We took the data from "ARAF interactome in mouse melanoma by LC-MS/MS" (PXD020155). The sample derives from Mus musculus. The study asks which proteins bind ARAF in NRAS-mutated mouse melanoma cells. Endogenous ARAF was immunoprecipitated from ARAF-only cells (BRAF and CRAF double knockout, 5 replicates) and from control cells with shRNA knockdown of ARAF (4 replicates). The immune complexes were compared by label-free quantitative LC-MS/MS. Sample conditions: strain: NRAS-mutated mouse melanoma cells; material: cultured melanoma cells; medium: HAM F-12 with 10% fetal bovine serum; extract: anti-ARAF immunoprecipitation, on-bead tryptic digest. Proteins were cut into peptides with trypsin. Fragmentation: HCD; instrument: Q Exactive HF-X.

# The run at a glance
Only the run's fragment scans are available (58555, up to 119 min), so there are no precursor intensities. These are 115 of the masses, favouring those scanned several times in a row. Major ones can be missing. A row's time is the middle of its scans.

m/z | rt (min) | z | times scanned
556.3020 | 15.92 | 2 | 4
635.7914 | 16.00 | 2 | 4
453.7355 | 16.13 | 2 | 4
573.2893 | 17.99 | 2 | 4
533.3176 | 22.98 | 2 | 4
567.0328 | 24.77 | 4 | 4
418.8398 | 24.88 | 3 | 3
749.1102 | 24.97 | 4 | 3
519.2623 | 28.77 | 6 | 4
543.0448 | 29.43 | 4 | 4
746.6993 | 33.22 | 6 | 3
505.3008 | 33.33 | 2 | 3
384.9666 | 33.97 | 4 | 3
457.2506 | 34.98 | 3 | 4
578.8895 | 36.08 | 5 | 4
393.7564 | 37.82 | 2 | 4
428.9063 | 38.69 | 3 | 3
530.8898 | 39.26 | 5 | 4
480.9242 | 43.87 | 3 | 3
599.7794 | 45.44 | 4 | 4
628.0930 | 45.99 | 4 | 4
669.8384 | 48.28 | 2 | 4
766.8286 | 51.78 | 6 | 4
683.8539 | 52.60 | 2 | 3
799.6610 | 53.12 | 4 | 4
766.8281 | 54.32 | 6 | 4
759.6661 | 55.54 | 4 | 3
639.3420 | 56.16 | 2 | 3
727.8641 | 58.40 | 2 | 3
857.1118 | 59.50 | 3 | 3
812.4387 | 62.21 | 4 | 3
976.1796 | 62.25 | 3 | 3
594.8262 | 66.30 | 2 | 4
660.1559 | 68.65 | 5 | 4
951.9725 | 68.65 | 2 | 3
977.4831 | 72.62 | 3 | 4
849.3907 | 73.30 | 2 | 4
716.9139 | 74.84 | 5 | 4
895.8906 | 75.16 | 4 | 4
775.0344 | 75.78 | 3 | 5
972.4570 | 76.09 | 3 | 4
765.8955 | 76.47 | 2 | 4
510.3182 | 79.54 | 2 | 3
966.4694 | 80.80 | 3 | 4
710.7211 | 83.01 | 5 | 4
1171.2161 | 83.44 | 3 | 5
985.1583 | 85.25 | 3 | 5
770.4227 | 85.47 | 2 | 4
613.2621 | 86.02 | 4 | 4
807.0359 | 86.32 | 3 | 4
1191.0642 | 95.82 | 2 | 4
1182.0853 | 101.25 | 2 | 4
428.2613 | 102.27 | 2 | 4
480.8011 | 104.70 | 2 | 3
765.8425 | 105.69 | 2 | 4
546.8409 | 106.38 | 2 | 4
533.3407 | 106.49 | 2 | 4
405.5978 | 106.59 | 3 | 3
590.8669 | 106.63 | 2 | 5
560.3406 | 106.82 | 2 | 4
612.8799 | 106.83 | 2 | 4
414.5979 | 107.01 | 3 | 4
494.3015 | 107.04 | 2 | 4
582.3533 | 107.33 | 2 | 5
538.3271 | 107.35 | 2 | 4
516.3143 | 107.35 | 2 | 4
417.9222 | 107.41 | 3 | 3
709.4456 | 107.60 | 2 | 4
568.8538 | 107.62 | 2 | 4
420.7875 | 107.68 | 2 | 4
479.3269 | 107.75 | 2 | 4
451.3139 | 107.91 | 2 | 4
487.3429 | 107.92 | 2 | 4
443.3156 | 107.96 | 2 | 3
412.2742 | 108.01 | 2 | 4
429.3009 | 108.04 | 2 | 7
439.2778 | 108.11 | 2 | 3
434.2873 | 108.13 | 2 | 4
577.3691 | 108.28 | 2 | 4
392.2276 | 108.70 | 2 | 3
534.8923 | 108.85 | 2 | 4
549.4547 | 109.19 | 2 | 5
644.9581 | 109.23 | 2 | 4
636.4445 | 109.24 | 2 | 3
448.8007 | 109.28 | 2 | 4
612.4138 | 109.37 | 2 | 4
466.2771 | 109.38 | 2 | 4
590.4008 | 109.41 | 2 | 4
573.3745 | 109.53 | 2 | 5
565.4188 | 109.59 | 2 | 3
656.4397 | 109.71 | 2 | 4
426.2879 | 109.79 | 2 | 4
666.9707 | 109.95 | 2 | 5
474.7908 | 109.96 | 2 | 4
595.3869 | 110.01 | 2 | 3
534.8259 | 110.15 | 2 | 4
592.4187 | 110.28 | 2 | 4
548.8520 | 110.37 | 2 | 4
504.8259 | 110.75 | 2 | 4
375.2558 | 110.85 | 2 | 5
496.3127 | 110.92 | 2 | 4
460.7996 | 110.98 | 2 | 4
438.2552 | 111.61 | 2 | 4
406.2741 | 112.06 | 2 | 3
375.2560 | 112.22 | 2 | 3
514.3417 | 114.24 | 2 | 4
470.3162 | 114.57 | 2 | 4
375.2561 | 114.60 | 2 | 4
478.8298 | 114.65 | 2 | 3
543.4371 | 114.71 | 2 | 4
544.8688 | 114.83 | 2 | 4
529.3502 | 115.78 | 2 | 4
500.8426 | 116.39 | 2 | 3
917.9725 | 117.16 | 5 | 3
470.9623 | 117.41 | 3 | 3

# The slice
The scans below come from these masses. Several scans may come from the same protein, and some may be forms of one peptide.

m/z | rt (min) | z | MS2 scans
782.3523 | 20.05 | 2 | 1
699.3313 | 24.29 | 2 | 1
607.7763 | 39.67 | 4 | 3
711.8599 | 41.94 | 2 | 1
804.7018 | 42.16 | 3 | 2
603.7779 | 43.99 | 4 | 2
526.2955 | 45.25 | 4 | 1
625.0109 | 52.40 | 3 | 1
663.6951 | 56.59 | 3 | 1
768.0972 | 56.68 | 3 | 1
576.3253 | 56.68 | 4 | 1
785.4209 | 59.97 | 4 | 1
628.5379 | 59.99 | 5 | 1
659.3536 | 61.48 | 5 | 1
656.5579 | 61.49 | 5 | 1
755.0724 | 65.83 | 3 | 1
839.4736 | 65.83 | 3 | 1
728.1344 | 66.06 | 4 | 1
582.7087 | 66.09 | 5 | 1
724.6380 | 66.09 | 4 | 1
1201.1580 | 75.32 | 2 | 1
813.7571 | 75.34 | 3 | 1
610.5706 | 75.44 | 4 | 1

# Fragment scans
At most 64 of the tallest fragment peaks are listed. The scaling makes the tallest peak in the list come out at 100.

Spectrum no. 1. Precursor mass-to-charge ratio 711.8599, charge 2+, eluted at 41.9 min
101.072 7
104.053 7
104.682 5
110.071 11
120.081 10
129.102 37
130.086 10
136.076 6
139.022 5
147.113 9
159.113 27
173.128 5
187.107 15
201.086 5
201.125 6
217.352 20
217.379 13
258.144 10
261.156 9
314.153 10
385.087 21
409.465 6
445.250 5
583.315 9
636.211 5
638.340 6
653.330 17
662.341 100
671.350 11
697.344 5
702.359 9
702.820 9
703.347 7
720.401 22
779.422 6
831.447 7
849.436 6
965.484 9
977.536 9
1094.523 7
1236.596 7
Putative peptide: SVAAEWRNTFNK
Confidence: 99%
Labelled peaks:
imm(F) 120.081
y1-H2O 129.102
y1-NH3 130.086
y1 147.113
a2 159.113
b2 187.107
b3 258.144
y2 261.156
prec-NH3²⁺ 703.347
y6 779.422
y7 965.484
y8 1094.523
y10 1236.596

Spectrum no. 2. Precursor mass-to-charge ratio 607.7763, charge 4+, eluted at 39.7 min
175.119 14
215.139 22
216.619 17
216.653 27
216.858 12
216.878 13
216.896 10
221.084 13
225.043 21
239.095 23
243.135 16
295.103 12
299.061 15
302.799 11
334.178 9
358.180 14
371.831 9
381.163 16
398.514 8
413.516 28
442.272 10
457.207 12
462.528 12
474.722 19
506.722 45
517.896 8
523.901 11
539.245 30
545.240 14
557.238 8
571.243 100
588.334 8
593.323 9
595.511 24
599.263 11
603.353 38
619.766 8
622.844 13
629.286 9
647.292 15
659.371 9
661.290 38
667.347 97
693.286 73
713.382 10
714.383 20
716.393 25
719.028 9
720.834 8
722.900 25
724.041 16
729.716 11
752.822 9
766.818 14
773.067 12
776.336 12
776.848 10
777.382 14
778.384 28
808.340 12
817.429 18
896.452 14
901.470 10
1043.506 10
Putative peptide: RRGHNEM[Dioxidation]DEPMFTQPLM[Oxidation]YK
Confidence: 20%
Other candidates: RRGHNEMDEPM[Dioxidation]FTQPLM[Oxidation]YK (15%)
Same sequence; the site is what is uncertain.
Labelled peaks (first sequence):
y5²⁺ 334.178
int PLM[Oxidation] 358.180
y3 457.207
b11³⁺ 462.528
b13³⁺ 545.240
y5-CH4SO 603.353
y5 667.347
b11²⁺ 693.286
b12²⁺ 766.818
y6-NH3 778.384
b13-H2O²⁺ 808.340
y7 896.452
y8 1043.506

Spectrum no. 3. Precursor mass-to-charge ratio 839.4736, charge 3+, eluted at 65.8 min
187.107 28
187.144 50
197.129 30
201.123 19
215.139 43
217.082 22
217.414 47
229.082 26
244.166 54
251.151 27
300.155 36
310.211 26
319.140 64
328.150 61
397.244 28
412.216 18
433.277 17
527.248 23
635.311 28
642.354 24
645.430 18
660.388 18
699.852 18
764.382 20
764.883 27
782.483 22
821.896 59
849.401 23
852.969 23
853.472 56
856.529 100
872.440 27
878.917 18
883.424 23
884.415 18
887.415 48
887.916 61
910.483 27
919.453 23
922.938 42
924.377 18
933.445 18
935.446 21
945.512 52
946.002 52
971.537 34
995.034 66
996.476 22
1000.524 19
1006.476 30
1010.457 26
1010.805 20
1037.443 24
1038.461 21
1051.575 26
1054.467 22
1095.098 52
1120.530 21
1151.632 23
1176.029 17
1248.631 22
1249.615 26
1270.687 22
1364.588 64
Putative peptide: ITLSLVANPSHLEAVDPVVQGKTK
Confidence: 90%
Labelled peaks:
a2 187.144
b2-H2O 197.129
b2 215.139
int EAV 300.155
b3-H2O 310.211
b4-H2O 397.244
y4 433.277
int PSHLEA 635.311
y16²⁺ 852.969
y8 856.529
y18²⁺ 945.512
y9 971.537
y19²⁺ 995.034
y20²⁺ 1051.575
y21²⁺ 1095.098
y22²⁺ 1151.632
y12 1270.687

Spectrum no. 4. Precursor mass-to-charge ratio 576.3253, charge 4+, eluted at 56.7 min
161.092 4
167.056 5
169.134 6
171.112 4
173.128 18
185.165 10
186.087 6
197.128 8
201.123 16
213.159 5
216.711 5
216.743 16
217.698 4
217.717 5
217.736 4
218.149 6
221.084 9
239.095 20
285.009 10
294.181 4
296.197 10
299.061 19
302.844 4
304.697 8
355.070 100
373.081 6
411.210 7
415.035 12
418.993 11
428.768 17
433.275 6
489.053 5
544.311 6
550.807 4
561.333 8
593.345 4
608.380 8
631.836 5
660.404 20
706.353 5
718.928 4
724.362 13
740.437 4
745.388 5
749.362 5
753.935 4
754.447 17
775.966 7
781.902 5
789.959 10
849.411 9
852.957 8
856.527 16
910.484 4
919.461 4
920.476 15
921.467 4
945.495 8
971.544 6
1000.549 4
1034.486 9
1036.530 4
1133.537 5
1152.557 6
Against scan 3, this peptide measures about 214.13 Da lighter. The peaks in common include scan 3's y4, y8, y9, y16²⁺ and y18²⁺.
Putative peptide: LSLVANPSHLEAVDPVVQGKTK
Confidence: 90%
Labelled peaks:
a2 173.128
b2 201.123
b3-H2O 296.197
y8²⁺ 428.768
y4 433.275
y5-NH3 544.311
y5 561.333
y6 660.404
y16²⁺ 852.957
y8 856.527
y18²⁺ 945.495
y9 971.544

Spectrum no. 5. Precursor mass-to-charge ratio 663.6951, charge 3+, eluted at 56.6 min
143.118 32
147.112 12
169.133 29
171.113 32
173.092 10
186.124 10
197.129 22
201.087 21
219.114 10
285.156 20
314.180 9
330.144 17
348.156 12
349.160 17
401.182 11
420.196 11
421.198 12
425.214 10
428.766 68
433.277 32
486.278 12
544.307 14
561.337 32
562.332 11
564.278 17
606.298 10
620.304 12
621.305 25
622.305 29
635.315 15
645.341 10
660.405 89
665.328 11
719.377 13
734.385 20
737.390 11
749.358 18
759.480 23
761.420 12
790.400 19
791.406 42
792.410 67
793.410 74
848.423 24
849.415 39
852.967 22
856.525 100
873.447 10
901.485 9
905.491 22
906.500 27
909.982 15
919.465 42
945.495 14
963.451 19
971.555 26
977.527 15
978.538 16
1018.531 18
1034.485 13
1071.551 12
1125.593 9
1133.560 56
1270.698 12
Relative to scan 4, the neutral mass is about 313.21 Da lighter. Recurring here: that scan's y4, y5, y6, y8, y8²⁺, y9, y16²⁺ and y18²⁺.
Putative peptide: VANPSHLEAVDPVVQGKTK
Confidence: 99%
Labelled peaks:
a2 143.118
y1 147.112
int PV-CO 169.133
b2 171.113
int EA-CO 173.092
int GK 186.124
int PV 197.129
int EA 201.087
b3 285.156
int QGK 314.180
y8²⁺ 428.766
y4 433.277
y9²⁺ 486.278
y5-NH3 544.307
y5 561.337
y11-H2O²⁺ 562.332
int PSHLE 564.278
b6 606.298
int PSHLEA 635.315
y6 660.405
b7 719.377
y7 759.480
b8 848.423
y16²⁺ 852.967
y8 856.525
y17-NH3²⁺ 901.485
y17²⁺ 909.982
b9 919.465
y18²⁺ 945.495
y9 971.555
b10 1018.531
b11 1133.560
y12 1270.698

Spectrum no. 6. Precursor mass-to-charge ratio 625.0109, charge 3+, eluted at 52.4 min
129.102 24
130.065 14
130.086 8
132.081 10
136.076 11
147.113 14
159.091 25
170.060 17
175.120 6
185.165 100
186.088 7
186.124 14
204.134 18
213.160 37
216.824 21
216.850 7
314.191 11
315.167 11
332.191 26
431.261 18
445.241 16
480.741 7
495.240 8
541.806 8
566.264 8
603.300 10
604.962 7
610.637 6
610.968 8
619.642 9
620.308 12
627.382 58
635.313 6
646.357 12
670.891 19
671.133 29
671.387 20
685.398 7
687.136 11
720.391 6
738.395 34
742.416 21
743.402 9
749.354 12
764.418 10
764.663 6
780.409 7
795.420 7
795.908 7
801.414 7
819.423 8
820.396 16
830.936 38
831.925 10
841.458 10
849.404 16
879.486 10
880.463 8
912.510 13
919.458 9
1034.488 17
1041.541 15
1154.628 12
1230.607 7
Putative peptide: LVANPSHLEAVDPVVQGK
Confidence: 99%
Labelled peaks:
y1-H2O 129.102
y1-NH3 130.086
y1 147.113
a2 185.165
int AN 186.088
y2-H2O 186.124
y2 204.134
b2 213.160
y6²⁺ 314.191
y3-NH3 315.167
y3 332.191
y4 431.261
y6 627.382
int PSHLEA 635.313
y12²⁺ 646.357
y14²⁺ 738.395
y7 742.416
y15²⁺ 795.420
y16²⁺ 830.936
y17²⁺ 880.463
y9 912.510
y10 1041.541
y11 1154.628

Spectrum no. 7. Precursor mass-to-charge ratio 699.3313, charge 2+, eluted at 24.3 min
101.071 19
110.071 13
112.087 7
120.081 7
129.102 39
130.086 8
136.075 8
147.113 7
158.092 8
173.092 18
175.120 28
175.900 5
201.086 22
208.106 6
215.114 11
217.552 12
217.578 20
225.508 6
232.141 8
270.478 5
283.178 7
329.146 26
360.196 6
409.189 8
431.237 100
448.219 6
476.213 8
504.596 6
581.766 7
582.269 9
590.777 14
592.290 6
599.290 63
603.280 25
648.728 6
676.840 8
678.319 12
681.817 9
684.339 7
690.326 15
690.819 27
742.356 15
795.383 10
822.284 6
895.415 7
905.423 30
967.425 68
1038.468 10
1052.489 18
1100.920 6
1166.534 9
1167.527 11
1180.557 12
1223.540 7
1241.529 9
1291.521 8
Putative peptide: AEQFYRGDAQGR
Confidence: 99%
Labelled peaks:
imm(Q) 101.071
imm(R-NH3) 112.087
imm(F) 120.081
imm(Y) 136.075
y1-NH3 158.092
a2 173.092
y1 175.120
b2 201.086
y2-NH3 215.114
y2 232.141
b3 329.146
y3 360.196
y4 431.237
a4 448.219
b4 476.213
y10-NH3²⁺ 590.777
y10²⁺ 599.290
y6 603.280
prec-H2O²⁺ 690.326
prec-NH3²⁺ 690.819
y7-NH3 742.356
b6 795.383
y8-NH3 905.423
b8 967.425
b9 1038.468
y9-NH3 1052.489
b10 1166.534
b10 iso1 1167.527
y10-NH3 1180.557
b11 1223.540

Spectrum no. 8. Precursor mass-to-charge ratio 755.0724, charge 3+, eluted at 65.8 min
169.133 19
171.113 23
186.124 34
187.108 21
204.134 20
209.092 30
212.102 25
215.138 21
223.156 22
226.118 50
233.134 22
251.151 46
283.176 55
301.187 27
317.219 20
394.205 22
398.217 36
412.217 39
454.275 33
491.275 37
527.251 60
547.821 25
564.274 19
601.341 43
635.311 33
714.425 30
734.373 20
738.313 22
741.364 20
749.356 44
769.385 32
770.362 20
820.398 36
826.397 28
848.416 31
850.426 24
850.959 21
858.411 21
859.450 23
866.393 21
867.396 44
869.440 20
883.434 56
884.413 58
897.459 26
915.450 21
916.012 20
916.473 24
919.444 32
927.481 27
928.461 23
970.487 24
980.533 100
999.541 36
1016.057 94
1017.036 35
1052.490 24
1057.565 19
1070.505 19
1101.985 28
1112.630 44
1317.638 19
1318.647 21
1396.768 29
Putative peptide: VTNRNITLSLVANPSHLEAVD
Confidence: 90%
Labelled peaks:
b9-H2O²⁺ 491.275
b10-H2O²⁺ 547.821
int PSHLE 564.274
int PSHLEA 635.311
y7 770.362
b16-NH3²⁺ 850.959
b16²⁺ 859.450
y8 867.396
b17²⁺ 916.012
b18²⁺ 980.533
b9 999.541
b19²⁺ 1016.057
y10 1052.490
b10 1112.630
b13 1396.768

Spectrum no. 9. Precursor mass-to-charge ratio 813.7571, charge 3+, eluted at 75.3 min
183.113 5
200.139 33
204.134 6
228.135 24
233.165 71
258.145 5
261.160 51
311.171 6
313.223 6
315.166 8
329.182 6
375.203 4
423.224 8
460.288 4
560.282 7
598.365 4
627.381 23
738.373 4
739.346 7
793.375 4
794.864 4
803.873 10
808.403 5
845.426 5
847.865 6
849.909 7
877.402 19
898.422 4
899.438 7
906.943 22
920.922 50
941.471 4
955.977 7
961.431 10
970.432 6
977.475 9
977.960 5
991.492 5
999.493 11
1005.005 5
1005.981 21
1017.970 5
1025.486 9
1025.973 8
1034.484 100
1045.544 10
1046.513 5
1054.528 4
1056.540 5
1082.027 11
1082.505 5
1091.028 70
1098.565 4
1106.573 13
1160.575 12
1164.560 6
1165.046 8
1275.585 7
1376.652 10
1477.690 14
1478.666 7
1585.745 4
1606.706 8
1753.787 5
Putative peptide: NITLSLVANPSHLEAVDPVVQGK and a calcium ion in place of two protons (+37.947 Da), position not fixed by the fragments
Confidence: 40%
Labelled peaks:
a2 200.139
y2 204.134
b2 228.135
b3-H2O 311.171
y3-NH3 315.166
b3 329.182
y6 627.381
y16²⁺ 849.909
b17-NH3²⁺ 898.422
y17²⁺ 899.438
b17²⁺ 906.943
y18²⁺ 955.977
y19²⁺ 999.493
b19²⁺ 1005.005
b20-H2O²⁺ 1045.544
b20²⁺ 1054.528
y21²⁺ 1106.573

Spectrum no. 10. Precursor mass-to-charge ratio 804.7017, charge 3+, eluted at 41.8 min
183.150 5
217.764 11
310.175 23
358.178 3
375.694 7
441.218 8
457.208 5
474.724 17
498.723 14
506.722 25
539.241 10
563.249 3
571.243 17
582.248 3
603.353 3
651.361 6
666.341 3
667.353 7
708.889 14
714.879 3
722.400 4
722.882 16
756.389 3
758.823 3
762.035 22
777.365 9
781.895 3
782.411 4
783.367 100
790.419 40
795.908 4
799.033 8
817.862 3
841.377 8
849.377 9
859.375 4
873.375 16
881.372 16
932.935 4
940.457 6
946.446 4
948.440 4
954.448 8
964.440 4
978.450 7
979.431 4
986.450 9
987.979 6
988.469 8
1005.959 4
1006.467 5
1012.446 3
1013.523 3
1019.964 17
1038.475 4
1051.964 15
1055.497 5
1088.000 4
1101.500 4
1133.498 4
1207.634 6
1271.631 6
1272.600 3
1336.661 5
Putative peptide: RRGHNEM[Oxidation]DEPMFTQPLM[Oxidation]YK
Confidence: 75%
Other candidates: RRGHNEM[Oxidation]DEPM[Oxidation]FTQPLMYK (10%)
Same sequence; the site is what is uncertain.
Labelled peaks (first sequence):
y2 310.175
int PLM[Oxidation] 358.178
b6²⁺ 375.694
y3 457.208
b8²⁺ 506.722
b9²⁺ 571.243
y5-CH4SO 603.353
y5 667.353
b12²⁺ 758.823
prec-CH4SO³⁺ 783.367
prec-NH3³⁺ 799.033
b14²⁺ 873.375
b8-CH4SO 948.440
b16²⁺ 978.450
b8 1012.446
b17²⁺ 1051.964
b18²⁺ 1133.498
y10 1271.631
y11-CH4SO 1336.661

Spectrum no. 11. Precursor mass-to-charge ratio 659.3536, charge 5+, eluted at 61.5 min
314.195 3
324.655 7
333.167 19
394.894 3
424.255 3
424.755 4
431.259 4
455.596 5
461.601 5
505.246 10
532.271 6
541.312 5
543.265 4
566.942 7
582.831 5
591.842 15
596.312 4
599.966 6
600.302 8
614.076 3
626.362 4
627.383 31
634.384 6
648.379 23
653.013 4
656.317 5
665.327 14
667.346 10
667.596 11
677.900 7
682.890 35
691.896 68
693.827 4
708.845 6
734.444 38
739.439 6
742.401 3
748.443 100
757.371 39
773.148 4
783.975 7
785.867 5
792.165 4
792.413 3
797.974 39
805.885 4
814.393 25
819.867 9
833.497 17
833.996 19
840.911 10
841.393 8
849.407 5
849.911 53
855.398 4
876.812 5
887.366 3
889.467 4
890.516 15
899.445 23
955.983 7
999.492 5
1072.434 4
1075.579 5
Putative peptide: INRVTNRNITLSLVANPSHLEAVDPVVQGK with a calcium ion in place of two protons (+37.947 Da) (unlocalised)
Confidence: 40%
Labelled peaks:
y6²⁺ 314.195
b10³⁺ 394.894
int PVVQ 424.255
y4 431.259
b12³⁺ 461.601
y14³⁺ 505.246
b9²⁺ 541.312
y15³⁺ 543.265
y16³⁺ 566.942
b10-H2O²⁺ 582.831
b10²⁺ 591.842
y17³⁺ 599.966
y17³⁺ iso1 600.302
b17³⁺ 626.362
y6 627.383
b11²⁺ 648.379
y12-H2O²⁺ 656.317
y12²⁺ 665.327
b12-H2O²⁺ 682.890
b12²⁺ 691.896
y13²⁺ 708.845
b13-H2O²⁺ 739.439
y7 742.401
b13²⁺ 748.443
y14²⁺ 757.371
b14²⁺ 797.974
y15-NH3²⁺ 805.885
y15²⁺ 814.393
b15²⁺ 833.497
b15²⁺ iso1 833.996
y16-H2O²⁺ 840.911
y16-NH3²⁺ 841.393
y16²⁺ 849.911
b24³⁺ 889.467
b16²⁺ 890.516
y17²⁺ 899.445
y18²⁺ 955.983
y19²⁺ 999.492

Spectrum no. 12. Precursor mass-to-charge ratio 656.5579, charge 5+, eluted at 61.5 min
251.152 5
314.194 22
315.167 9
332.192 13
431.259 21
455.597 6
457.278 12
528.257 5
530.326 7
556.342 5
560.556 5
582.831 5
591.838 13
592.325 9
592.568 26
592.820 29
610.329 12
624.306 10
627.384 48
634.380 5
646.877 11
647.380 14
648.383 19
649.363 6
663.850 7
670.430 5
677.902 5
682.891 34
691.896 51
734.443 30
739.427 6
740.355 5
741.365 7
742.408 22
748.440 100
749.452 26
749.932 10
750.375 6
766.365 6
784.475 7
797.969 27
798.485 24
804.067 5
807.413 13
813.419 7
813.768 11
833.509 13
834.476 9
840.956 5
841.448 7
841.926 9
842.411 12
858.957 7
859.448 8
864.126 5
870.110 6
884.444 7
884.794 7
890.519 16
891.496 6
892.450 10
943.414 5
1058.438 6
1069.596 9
Putative peptide: INRVTNRNITLSLVANPSHLEAVDPVVQGK and an aluminium ion in place of three protons (+23.958 Da), position not fixed by the fragments
Confidence: 40%
Labelled peaks:
int HL 251.152
y6²⁺ 314.194
y3-NH3 315.167
y3 332.192
y4 431.259
y5 530.326
b10-H2O²⁺ 582.831
b10²⁺ 591.838
y6 627.384
b11²⁺ 648.383
b12-H2O²⁺ 682.891
b12²⁺ 691.896
b13-H2O²⁺ 739.427
y14-H2O²⁺ 741.365
y7 742.408
b13²⁺ 748.440
y14²⁺ 750.375
b14²⁺ 797.969
b22³⁺ 813.419
b24³⁺ 884.794
b16²⁺ 890.519
y17²⁺ 892.450

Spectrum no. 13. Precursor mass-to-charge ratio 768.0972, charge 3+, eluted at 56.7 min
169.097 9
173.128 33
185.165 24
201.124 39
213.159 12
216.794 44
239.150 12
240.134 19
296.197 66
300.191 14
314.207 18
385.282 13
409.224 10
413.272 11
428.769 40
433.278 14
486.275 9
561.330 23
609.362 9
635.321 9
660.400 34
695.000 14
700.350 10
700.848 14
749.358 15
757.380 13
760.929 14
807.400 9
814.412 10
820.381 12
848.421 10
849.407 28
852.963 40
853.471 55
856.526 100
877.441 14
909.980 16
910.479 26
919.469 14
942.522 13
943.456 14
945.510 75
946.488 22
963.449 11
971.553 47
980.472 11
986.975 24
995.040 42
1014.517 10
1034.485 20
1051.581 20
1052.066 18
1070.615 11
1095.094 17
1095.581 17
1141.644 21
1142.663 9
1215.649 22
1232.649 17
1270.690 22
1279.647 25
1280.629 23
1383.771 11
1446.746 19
The same neutral mass as scan 4, in a different charge state and at about the same time. The peaks in common include scan 4's y4, y5, y6, y8, y8²⁺, y9, y16²⁺ and y18²⁺.
Putative peptide: LSLVANPSHLEAVDPVVQGKTK
Confidence: 99%
Labelled peaks:
a2 173.128
int LV-CO 185.165
b2 201.124
int LV 213.159
b3-H2O 296.197
int SLV 300.191
b3 314.207
a4 385.282
b4 413.272
y8²⁺ 428.769
y4 433.278
y9²⁺ 486.275
y5 561.330
y6 660.400
y14²⁺ 760.929
y16²⁺ 852.963
y16²⁺ iso1 853.471
y8 856.526
y17²⁺ 909.980
y17²⁺ iso1 910.479
y18²⁺ 945.510
y9 971.553
y19²⁺ 995.040
y20²⁺ 1051.581
y10 1070.615
y21²⁺ 1095.094
y11 1141.644
b12-NH3 1215.649
b12 1232.649
y12 1270.690
y13 1383.771
b14 1446.746

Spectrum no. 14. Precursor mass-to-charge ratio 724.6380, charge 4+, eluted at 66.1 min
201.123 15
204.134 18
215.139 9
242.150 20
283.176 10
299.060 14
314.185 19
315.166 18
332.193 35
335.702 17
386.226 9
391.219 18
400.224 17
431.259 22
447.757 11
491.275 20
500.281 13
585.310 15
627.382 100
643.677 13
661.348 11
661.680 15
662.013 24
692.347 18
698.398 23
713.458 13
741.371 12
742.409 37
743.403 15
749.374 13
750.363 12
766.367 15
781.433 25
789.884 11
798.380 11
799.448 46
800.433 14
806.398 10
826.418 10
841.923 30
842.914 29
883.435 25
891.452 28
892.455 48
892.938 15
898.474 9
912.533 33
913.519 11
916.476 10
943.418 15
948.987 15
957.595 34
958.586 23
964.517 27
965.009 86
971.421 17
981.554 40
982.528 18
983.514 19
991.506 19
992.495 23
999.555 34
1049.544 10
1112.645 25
Against scan 6, this peptide measures about 1022.51 Da heavier. Shared peaks include scan 6's y2, y3, y4, y6 and y7.
Putative peptide: VTNRNITLSLVANPSHLEAVDPVVQGK and an aluminium ion in place of three protons (+23.958 Da), position not fixed by the fragments
Confidence: 90%
Labelled peaks:
b2 201.123
y2 204.134
int IT 215.139
b3 315.166
y3 332.193
b7-H2O²⁺ 391.219
b7²⁺ 400.224
y4 431.259
b8-H2O²⁺ 447.757
b9-H2O²⁺ 491.275
b9²⁺ 500.281
b5 585.310
y6 627.382
b18³⁺ 662.013
b6 698.398
y14-H2O²⁺ 741.371
y7 742.409
y14²⁺ 750.363
b7-H2O 781.433
y15-H2O²⁺ 798.380
b7 799.448
y16²⁺ 842.914
y17-H2O²⁺ 883.435
y17²⁺ 892.455
b8 912.533
y18²⁺ 948.987
b9-H2O 981.554
b9-NH3 982.528
b18-H2O²⁺ 983.514
b18²⁺ 992.495
b9 999.555
b10 1112.645

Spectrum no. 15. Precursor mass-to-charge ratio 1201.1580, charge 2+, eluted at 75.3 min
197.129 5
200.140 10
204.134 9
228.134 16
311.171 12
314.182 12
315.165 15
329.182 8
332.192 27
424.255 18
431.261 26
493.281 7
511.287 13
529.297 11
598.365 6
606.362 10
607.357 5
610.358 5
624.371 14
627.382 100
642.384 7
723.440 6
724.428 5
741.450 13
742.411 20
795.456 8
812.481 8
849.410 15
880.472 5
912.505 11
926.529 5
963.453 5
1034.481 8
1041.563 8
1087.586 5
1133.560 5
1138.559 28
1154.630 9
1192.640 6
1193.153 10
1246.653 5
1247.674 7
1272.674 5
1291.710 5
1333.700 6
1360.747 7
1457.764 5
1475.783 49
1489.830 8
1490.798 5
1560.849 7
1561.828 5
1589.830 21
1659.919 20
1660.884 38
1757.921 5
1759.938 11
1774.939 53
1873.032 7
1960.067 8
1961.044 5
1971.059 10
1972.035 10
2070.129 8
Relative to scan 6, this peptide measures about 528.29 Da heavier. Shared peaks include scan 6's y3, y4, y6, y7, y9, y10, y11 and y17²⁺. Moved by the same mass: that scan's b2 to 741.450 (b7 here).
Putative peptide: NITLSLVANPSHLEAVDPVVQGK
Confidence: 99%
Labelled peaks:
int PV 197.129
a2 200.140
y2 204.134
b2 228.134
b3-H2O 311.171
y3-H2O 314.182
y3-NH3 315.165
b3 329.182
y3 332.192
b4-H2O 424.255
y4 431.261
b5-H2O 511.287
b5 529.297
y6-NH3 610.358
b6-H2O 624.371
y6 627.382
b6 642.384
b7-H2O 723.440
b7-NH3 724.428
b7 741.450
y7 742.411
b8-NH3 795.456
b8 812.481
y17²⁺ 880.472
y9 912.505
b9 926.529
y10 1041.563
y21²⁺ 1087.586
y11 1154.630
prec-NH3²⁺ 1192.640
b12 1247.674
y12 1291.710
b13 1360.747
y14-H2O 1457.764
y14 1475.783
b15 1560.849
y15 1589.830
b16 1659.919
y16 1660.884
b17-NH3 1757.921
y17 1759.938
b17 1774.939
y18 1873.032
y19 1960.067
b19 1971.059
b20 2070.129

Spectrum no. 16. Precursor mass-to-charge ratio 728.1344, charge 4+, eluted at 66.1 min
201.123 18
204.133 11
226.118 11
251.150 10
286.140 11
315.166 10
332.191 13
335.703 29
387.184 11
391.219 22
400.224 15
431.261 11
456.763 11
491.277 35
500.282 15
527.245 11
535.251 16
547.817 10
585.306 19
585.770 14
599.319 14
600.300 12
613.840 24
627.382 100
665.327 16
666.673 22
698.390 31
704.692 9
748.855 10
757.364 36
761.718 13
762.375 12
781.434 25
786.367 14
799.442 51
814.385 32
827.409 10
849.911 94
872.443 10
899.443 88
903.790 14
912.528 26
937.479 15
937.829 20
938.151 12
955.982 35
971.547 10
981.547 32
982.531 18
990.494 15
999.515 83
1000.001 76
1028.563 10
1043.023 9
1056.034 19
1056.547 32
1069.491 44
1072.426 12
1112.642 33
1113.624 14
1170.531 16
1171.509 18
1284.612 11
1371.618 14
Against scan 14, the neutral mass is about 13.99 Da heavier. Recurring here: that scan's b7²⁺, b8, b9²⁺, b10, y2, y3, y4 and y6. Moved by the same mass, divided by the ion's charge: that scan's b18³⁺ to 666.673, y14²⁺ to 757.364, y16²⁺ to 849.911, y17²⁺ to 899.443, y18²⁺ to 955.982.
Putative peptide: VTNRNITLSLVANPSHLEAVDPVVQGK with a calcium ion in place of two protons (+37.947 Da) (unlocalised)
Confidence: 90%
Labelled peaks:
b2 201.123
y2 204.133
int HL 251.150
int AVD 286.140
b3 315.166
y3 332.191
b7-H2O²⁺ 391.219
b7²⁺ 400.224
y4 431.261
b8²⁺ 456.763
b9-H2O²⁺ 491.277
b9²⁺ 500.282
b10-H2O²⁺ 547.817
b5 585.306
y6 627.382
y12²⁺ 665.327
b18³⁺ 666.673
b6 698.390
y14-NH3²⁺ 748.855
y14²⁺ 757.364
b21³⁺ 761.718
b7-H2O 781.434
b7 799.442
y15²⁺ 814.385
y16²⁺ 849.911
y17²⁺ 899.443
y25³⁺ 903.790
b8 912.528
y26³⁺ 937.479
y18²⁺ 955.982
b9-H2O 981.547
b9-NH3 982.531
b18-H2O²⁺ 990.494
b18²⁺ 999.515
y20²⁺ 1056.034
b10 1112.642

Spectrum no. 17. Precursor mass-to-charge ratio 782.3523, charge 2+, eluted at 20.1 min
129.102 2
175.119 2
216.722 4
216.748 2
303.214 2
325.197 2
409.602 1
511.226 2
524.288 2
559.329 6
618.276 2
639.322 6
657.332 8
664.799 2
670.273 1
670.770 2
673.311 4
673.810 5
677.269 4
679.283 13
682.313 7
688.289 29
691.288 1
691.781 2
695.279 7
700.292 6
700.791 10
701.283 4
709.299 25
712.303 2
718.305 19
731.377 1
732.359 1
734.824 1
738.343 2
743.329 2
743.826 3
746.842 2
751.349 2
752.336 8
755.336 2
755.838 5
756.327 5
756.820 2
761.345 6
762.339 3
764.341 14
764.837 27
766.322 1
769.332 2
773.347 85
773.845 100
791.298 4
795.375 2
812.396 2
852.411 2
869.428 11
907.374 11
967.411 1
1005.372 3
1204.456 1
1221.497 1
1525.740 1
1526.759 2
Relative to scan 7, this peptide measures about 166.04 Da heavier. Recurring here: scan 7's b6. Shifted by that mass, divided by the ion's charge: scan 7's y6 to 769.332 (y7 here), y10²⁺ to 682.313 (y11²⁺ here).
Putative peptide: AEQFYRGDAQGRK, carrying a calcium ion in place of two protons (+37.947 Da) at an undetermined site
Confidence: 90%
Labelled peaks:
y1-H2O 129.102
y2 303.214
y5 559.329
y10²⁺ 618.276
y11-H2O²⁺ 673.311
y11-NH3²⁺ 673.810
y11²⁺ 682.313
y6-NH3 695.279
b12-H2O²⁺ 700.292
b12-NH3²⁺ 700.791
b12²⁺ 709.299
y6 712.303
y12²⁺ 746.842
y7 769.332
prec-H2O²⁺ 773.347
prec-NH3²⁺ 773.845
b6 795.375
b7 852.411
b8 1005.372
b10 1204.456

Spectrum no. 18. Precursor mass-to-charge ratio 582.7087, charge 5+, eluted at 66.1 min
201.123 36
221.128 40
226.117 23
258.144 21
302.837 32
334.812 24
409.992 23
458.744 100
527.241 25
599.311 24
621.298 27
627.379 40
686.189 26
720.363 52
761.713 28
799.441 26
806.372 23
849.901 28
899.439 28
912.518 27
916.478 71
Putative peptide: VTNRNITLSLVANPSHLEAVDPVVQGK, carrying a calcium ion in place of two protons (+37.947 Da) at an undetermined site
Confidence: 40%
Labelled peaks:
b2 201.123
y6 627.379
b21³⁺ 761.713
b7 799.441
y16²⁺ 849.901
y17²⁺ 899.439
b8 912.518

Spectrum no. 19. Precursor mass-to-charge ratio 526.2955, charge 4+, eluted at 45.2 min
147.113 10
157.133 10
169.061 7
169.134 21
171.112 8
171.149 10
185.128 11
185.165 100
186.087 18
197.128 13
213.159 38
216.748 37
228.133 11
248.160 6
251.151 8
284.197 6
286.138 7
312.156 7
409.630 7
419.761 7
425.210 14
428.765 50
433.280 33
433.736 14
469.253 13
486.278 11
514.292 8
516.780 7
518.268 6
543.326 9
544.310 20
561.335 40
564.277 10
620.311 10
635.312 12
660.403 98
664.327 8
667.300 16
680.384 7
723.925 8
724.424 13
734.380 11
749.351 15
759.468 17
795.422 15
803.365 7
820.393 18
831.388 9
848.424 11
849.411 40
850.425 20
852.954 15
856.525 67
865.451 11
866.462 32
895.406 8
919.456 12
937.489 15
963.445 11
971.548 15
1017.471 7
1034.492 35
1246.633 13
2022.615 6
Against scan 5, the neutral mass is about 113.09 Da heavier. Shared peaks include that scan's y4, y5, y6, y7, y8, y8²⁺, y9 and y9²⁺. Moved by the same mass: scan 5's b2 to 284.197 (b3 here), b11 to 1246.633 (b12 here).
Putative peptide: LVANPSHLEAVDPVVQGKTK
Confidence: 99%
Labelled peaks:
y1 147.113
int PV-CO 169.134
int VA 171.112
a2 185.165
int AN 186.087
int PV 197.128
b2 213.159
int VQ 228.133
y2 248.160
int HL 251.151
b3 284.197
int AVD 286.138
int VDP 312.156
y8-H2O²⁺ 419.761
y8²⁺ 428.765
y4 433.280
y9²⁺ 486.278
b10²⁺ 516.780
y5-H2O 543.326
y5-NH3 544.310
y5 561.335
int PSHLE 564.277
int PSHLEA 635.312
y6 660.403
y7 759.468
y8 856.525
y9 971.548
b12 1246.633

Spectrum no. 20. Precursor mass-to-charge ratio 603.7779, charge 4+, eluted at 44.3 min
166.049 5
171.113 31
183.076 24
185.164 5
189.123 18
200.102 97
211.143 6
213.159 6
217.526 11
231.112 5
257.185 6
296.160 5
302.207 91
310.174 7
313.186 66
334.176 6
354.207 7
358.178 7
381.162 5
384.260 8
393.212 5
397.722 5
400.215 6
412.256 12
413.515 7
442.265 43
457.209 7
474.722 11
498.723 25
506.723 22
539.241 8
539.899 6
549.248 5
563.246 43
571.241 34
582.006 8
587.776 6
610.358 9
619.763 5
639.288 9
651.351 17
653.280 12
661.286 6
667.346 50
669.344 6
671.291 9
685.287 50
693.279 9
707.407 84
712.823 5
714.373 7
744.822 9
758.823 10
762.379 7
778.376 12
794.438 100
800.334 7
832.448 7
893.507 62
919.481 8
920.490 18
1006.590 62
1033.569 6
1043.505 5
Putative peptide: RRGHNEM[Oxidation]DEPMFTQPLM[Oxidation]YK
Confidence: 80%
Other candidates: RRGHNEMDEPM[Oxidation]FTQPLM[Oxidation]YK (20%)
Same sequence; the site is what is uncertain.
Labelled peaks (first sequence):
y2 310.174
y5²⁺ 334.176
b9³⁺ 381.162
y3-CH4SO 393.212
b10³⁺ 413.515
y3 457.209
b8²⁺ 506.723
b13³⁺ 539.899
b9²⁺ 571.241
y9²⁺ 587.776
b10²⁺ 619.763
y5 667.346
b11²⁺ 685.287
b12²⁺ 758.823
y6-NH3 778.376
b13-H2O²⁺ 800.334
y7-CH4SO 832.448
Probable co-eluting peptide: AQLVSPPAPPTK, 2+, precursor 603.35. Ions: b2 200.102, b3 313.186, b4 412.256, y4 442.265, y7 707.407, y8 794.438, y9 893.507, y10 1006.590

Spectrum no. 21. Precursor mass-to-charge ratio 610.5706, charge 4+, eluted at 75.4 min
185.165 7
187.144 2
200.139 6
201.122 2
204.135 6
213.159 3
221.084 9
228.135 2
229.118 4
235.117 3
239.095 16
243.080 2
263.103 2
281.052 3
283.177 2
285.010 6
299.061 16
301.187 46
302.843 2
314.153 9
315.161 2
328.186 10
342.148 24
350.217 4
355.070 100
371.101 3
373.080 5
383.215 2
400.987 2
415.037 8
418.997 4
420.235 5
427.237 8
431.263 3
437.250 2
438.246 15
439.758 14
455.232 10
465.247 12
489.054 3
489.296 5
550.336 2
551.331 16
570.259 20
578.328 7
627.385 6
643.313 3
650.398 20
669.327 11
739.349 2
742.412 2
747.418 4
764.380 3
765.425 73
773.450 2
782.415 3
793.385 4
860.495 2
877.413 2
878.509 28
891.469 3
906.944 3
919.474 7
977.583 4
Putative peptide: unassigned

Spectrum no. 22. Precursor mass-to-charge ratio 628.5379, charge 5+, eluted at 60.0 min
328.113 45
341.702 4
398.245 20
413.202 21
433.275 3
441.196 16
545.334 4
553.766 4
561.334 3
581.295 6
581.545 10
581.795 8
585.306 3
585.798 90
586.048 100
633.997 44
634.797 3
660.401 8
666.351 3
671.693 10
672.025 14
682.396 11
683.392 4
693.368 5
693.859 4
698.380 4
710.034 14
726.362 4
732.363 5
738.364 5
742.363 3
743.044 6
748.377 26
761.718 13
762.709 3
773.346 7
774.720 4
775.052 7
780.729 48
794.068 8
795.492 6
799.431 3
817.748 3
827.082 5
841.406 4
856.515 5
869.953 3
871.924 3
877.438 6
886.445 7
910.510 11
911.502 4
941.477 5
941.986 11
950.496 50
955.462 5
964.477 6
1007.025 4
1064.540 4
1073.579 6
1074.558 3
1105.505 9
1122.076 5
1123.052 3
Putative peptide: VTNRNITLSLVANPSHLEAVDPVVQGKTK with a calcium ion in place of two protons (+37.947 Da) (unlocalised)
Confidence: 40%
Labelled peaks:
y4 433.275
y5 561.334
b5 585.306
y6 660.401
b6 698.380
y21³⁺ 743.044
b21³⁺ 761.718
y22³⁺ 780.729
b22³⁺ 794.068
b7 799.431
b23³⁺ 827.082
y8 856.515
y16²⁺ 871.924
y18-H2O²⁺ 955.462
y18²⁺ 964.477

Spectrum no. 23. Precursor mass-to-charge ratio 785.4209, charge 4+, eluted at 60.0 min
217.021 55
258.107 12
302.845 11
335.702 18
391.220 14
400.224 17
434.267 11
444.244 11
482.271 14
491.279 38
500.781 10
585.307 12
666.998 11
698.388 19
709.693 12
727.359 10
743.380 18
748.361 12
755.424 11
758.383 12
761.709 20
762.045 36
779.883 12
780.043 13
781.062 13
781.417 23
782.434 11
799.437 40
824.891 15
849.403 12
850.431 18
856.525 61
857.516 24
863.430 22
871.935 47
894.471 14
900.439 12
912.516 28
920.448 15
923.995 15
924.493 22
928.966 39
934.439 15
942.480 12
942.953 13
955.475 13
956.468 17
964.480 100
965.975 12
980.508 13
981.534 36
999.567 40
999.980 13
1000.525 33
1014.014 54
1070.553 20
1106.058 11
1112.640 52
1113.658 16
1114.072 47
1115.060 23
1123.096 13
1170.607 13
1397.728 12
Putative peptide: VTNRNITLSLVANPSHLEAVDPVVQGKTK with a calcium ion in place of two protons (+37.947 Da) (unlocalised)
Confidence: 40%
Labelled peaks:
b7-H2O²⁺ 391.220
b7²⁺ 400.224
b9-H2O²⁺ 491.279
b5 585.307
b6 698.388
b21³⁺ 761.709
b21³⁺ iso1 762.045
y14²⁺ 779.883
b7-H2O 781.417
b15-NH3²⁺ 782.434
b7 799.437
y8 856.525
y16-NH3²⁺ 863.430
y16²⁺ 871.935
b8 912.516
y17-NH3²⁺ 920.448
y17²⁺ 928.966
y18-H2O²⁺ 955.475
y18²⁺ 964.480
b9-H2O 981.534
b9 999.567
y19²⁺ 1014.014
y20²⁺ 1070.553
b10 1112.640
y21²⁺ 1114.072
y22²⁺ 1170.607

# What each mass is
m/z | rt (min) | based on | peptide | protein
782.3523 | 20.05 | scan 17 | AEQFYRGDAQGRK plus a calcium ion in place of two protons (+37.947 Da), site not determined | Ogdhl
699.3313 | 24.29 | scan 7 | AEQFYRGDAQGR | Ogdhl
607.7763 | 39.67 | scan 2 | RRGHNEM[Dioxidation]DEPMFTQPLM[Oxidation]YK (only a guess) | Ogdhl, if the peptide is right
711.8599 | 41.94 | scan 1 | SVAAEWRNTFNK | Ogdhl
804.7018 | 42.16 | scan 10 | RRGHNEM[Oxidation]DEPMFTQPLM[Oxidation]YK (site uncertain) | Ogdhl
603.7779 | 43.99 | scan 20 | RRGHNEM[Oxidation]DEPMFTQPLM[Oxidation]YK (site uncertain) | Ogdhl
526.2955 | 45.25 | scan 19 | LVANPSHLEAVDPVVQGKTK | Ogdhl
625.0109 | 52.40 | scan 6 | LVANPSHLEAVDPVVQGK | Ogdhl
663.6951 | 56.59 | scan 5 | VANPSHLEAVDPVVQGKTK | Ogdhl
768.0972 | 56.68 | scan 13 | LSLVANPSHLEAVDPVVQGKTK | Ogdhl
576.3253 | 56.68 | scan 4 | LSLVANPSHLEAVDPVVQGKTK | Ogdhl
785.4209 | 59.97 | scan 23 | VTNRNITLSLVANPSHLEAVDPVVQGKTK + a calcium ion in place of two protons (+37.947 Da) (site open) (only a guess) | Ogdhl, if the peptide is right
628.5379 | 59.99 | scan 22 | VTNRNITLSLVANPSHLEAVDPVVQGKTK with a calcium ion in place of two protons (+37.947 Da); the site is not settled (only a guess) | Ogdhl, if the peptide is right
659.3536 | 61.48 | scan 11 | INRVTNRNITLSLVANPSHLEAVDPVVQGK with a calcium ion in place of two protons (+37.947 Da); the site is not settled (only a guess) | Ogdhl, if the peptide is right
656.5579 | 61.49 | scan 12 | INRVTNRNITLSLVANPSHLEAVDPVVQGK with an aluminium ion in place of three protons (+23.958 Da); the site is not settled (only a guess) | Ogdhl, if the peptide is right
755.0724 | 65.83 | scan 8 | VTNRNITLSLVANPSHLEAVD | Ogdhl
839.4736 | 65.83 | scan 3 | ITLSLVANPSHLEAVDPVVQGKTK | Ogdhl
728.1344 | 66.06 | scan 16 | VTNRNITLSLVANPSHLEAVDPVVQGK and a calcium ion in place of two protons (+37.947 Da), position not fixed by the fragments | Ogdhl
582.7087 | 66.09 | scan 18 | VTNRNITLSLVANPSHLEAVDPVVQGK with a calcium ion in place of two protons (+37.947 Da); the site is not settled (only a guess) | Ogdhl, if the peptide is right
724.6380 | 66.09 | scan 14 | VTNRNITLSLVANPSHLEAVDPVVQGK and an aluminium ion in place of three protons (+23.958 Da), position not fixed by the fragments | Ogdhl
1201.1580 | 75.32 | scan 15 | NITLSLVANPSHLEAVDPVVQGK | Ogdhl
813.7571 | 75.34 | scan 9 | NITLSLVANPSHLEAVDPVVQGK plus a calcium ion in place of two protons (+37.947 Da), site not determined (only a guess) | Ogdhl, if the peptide is right
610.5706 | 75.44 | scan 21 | no label | -

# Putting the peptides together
- Scans 1, 3, 4, 5, 6, 7, 8, 10, 13, 14, 15, 16, 17, 19 and 20: 12 peptides of 2-oxoglutarate dehydrogenase-like, mitochondrial (Ogdhl, B2RXT3). These scans cover residues 348-389, 475-486 and 497-515 of its 1010 residues. Scans 2, 9, 11, 12, 18, 22 and 23 may belong here too.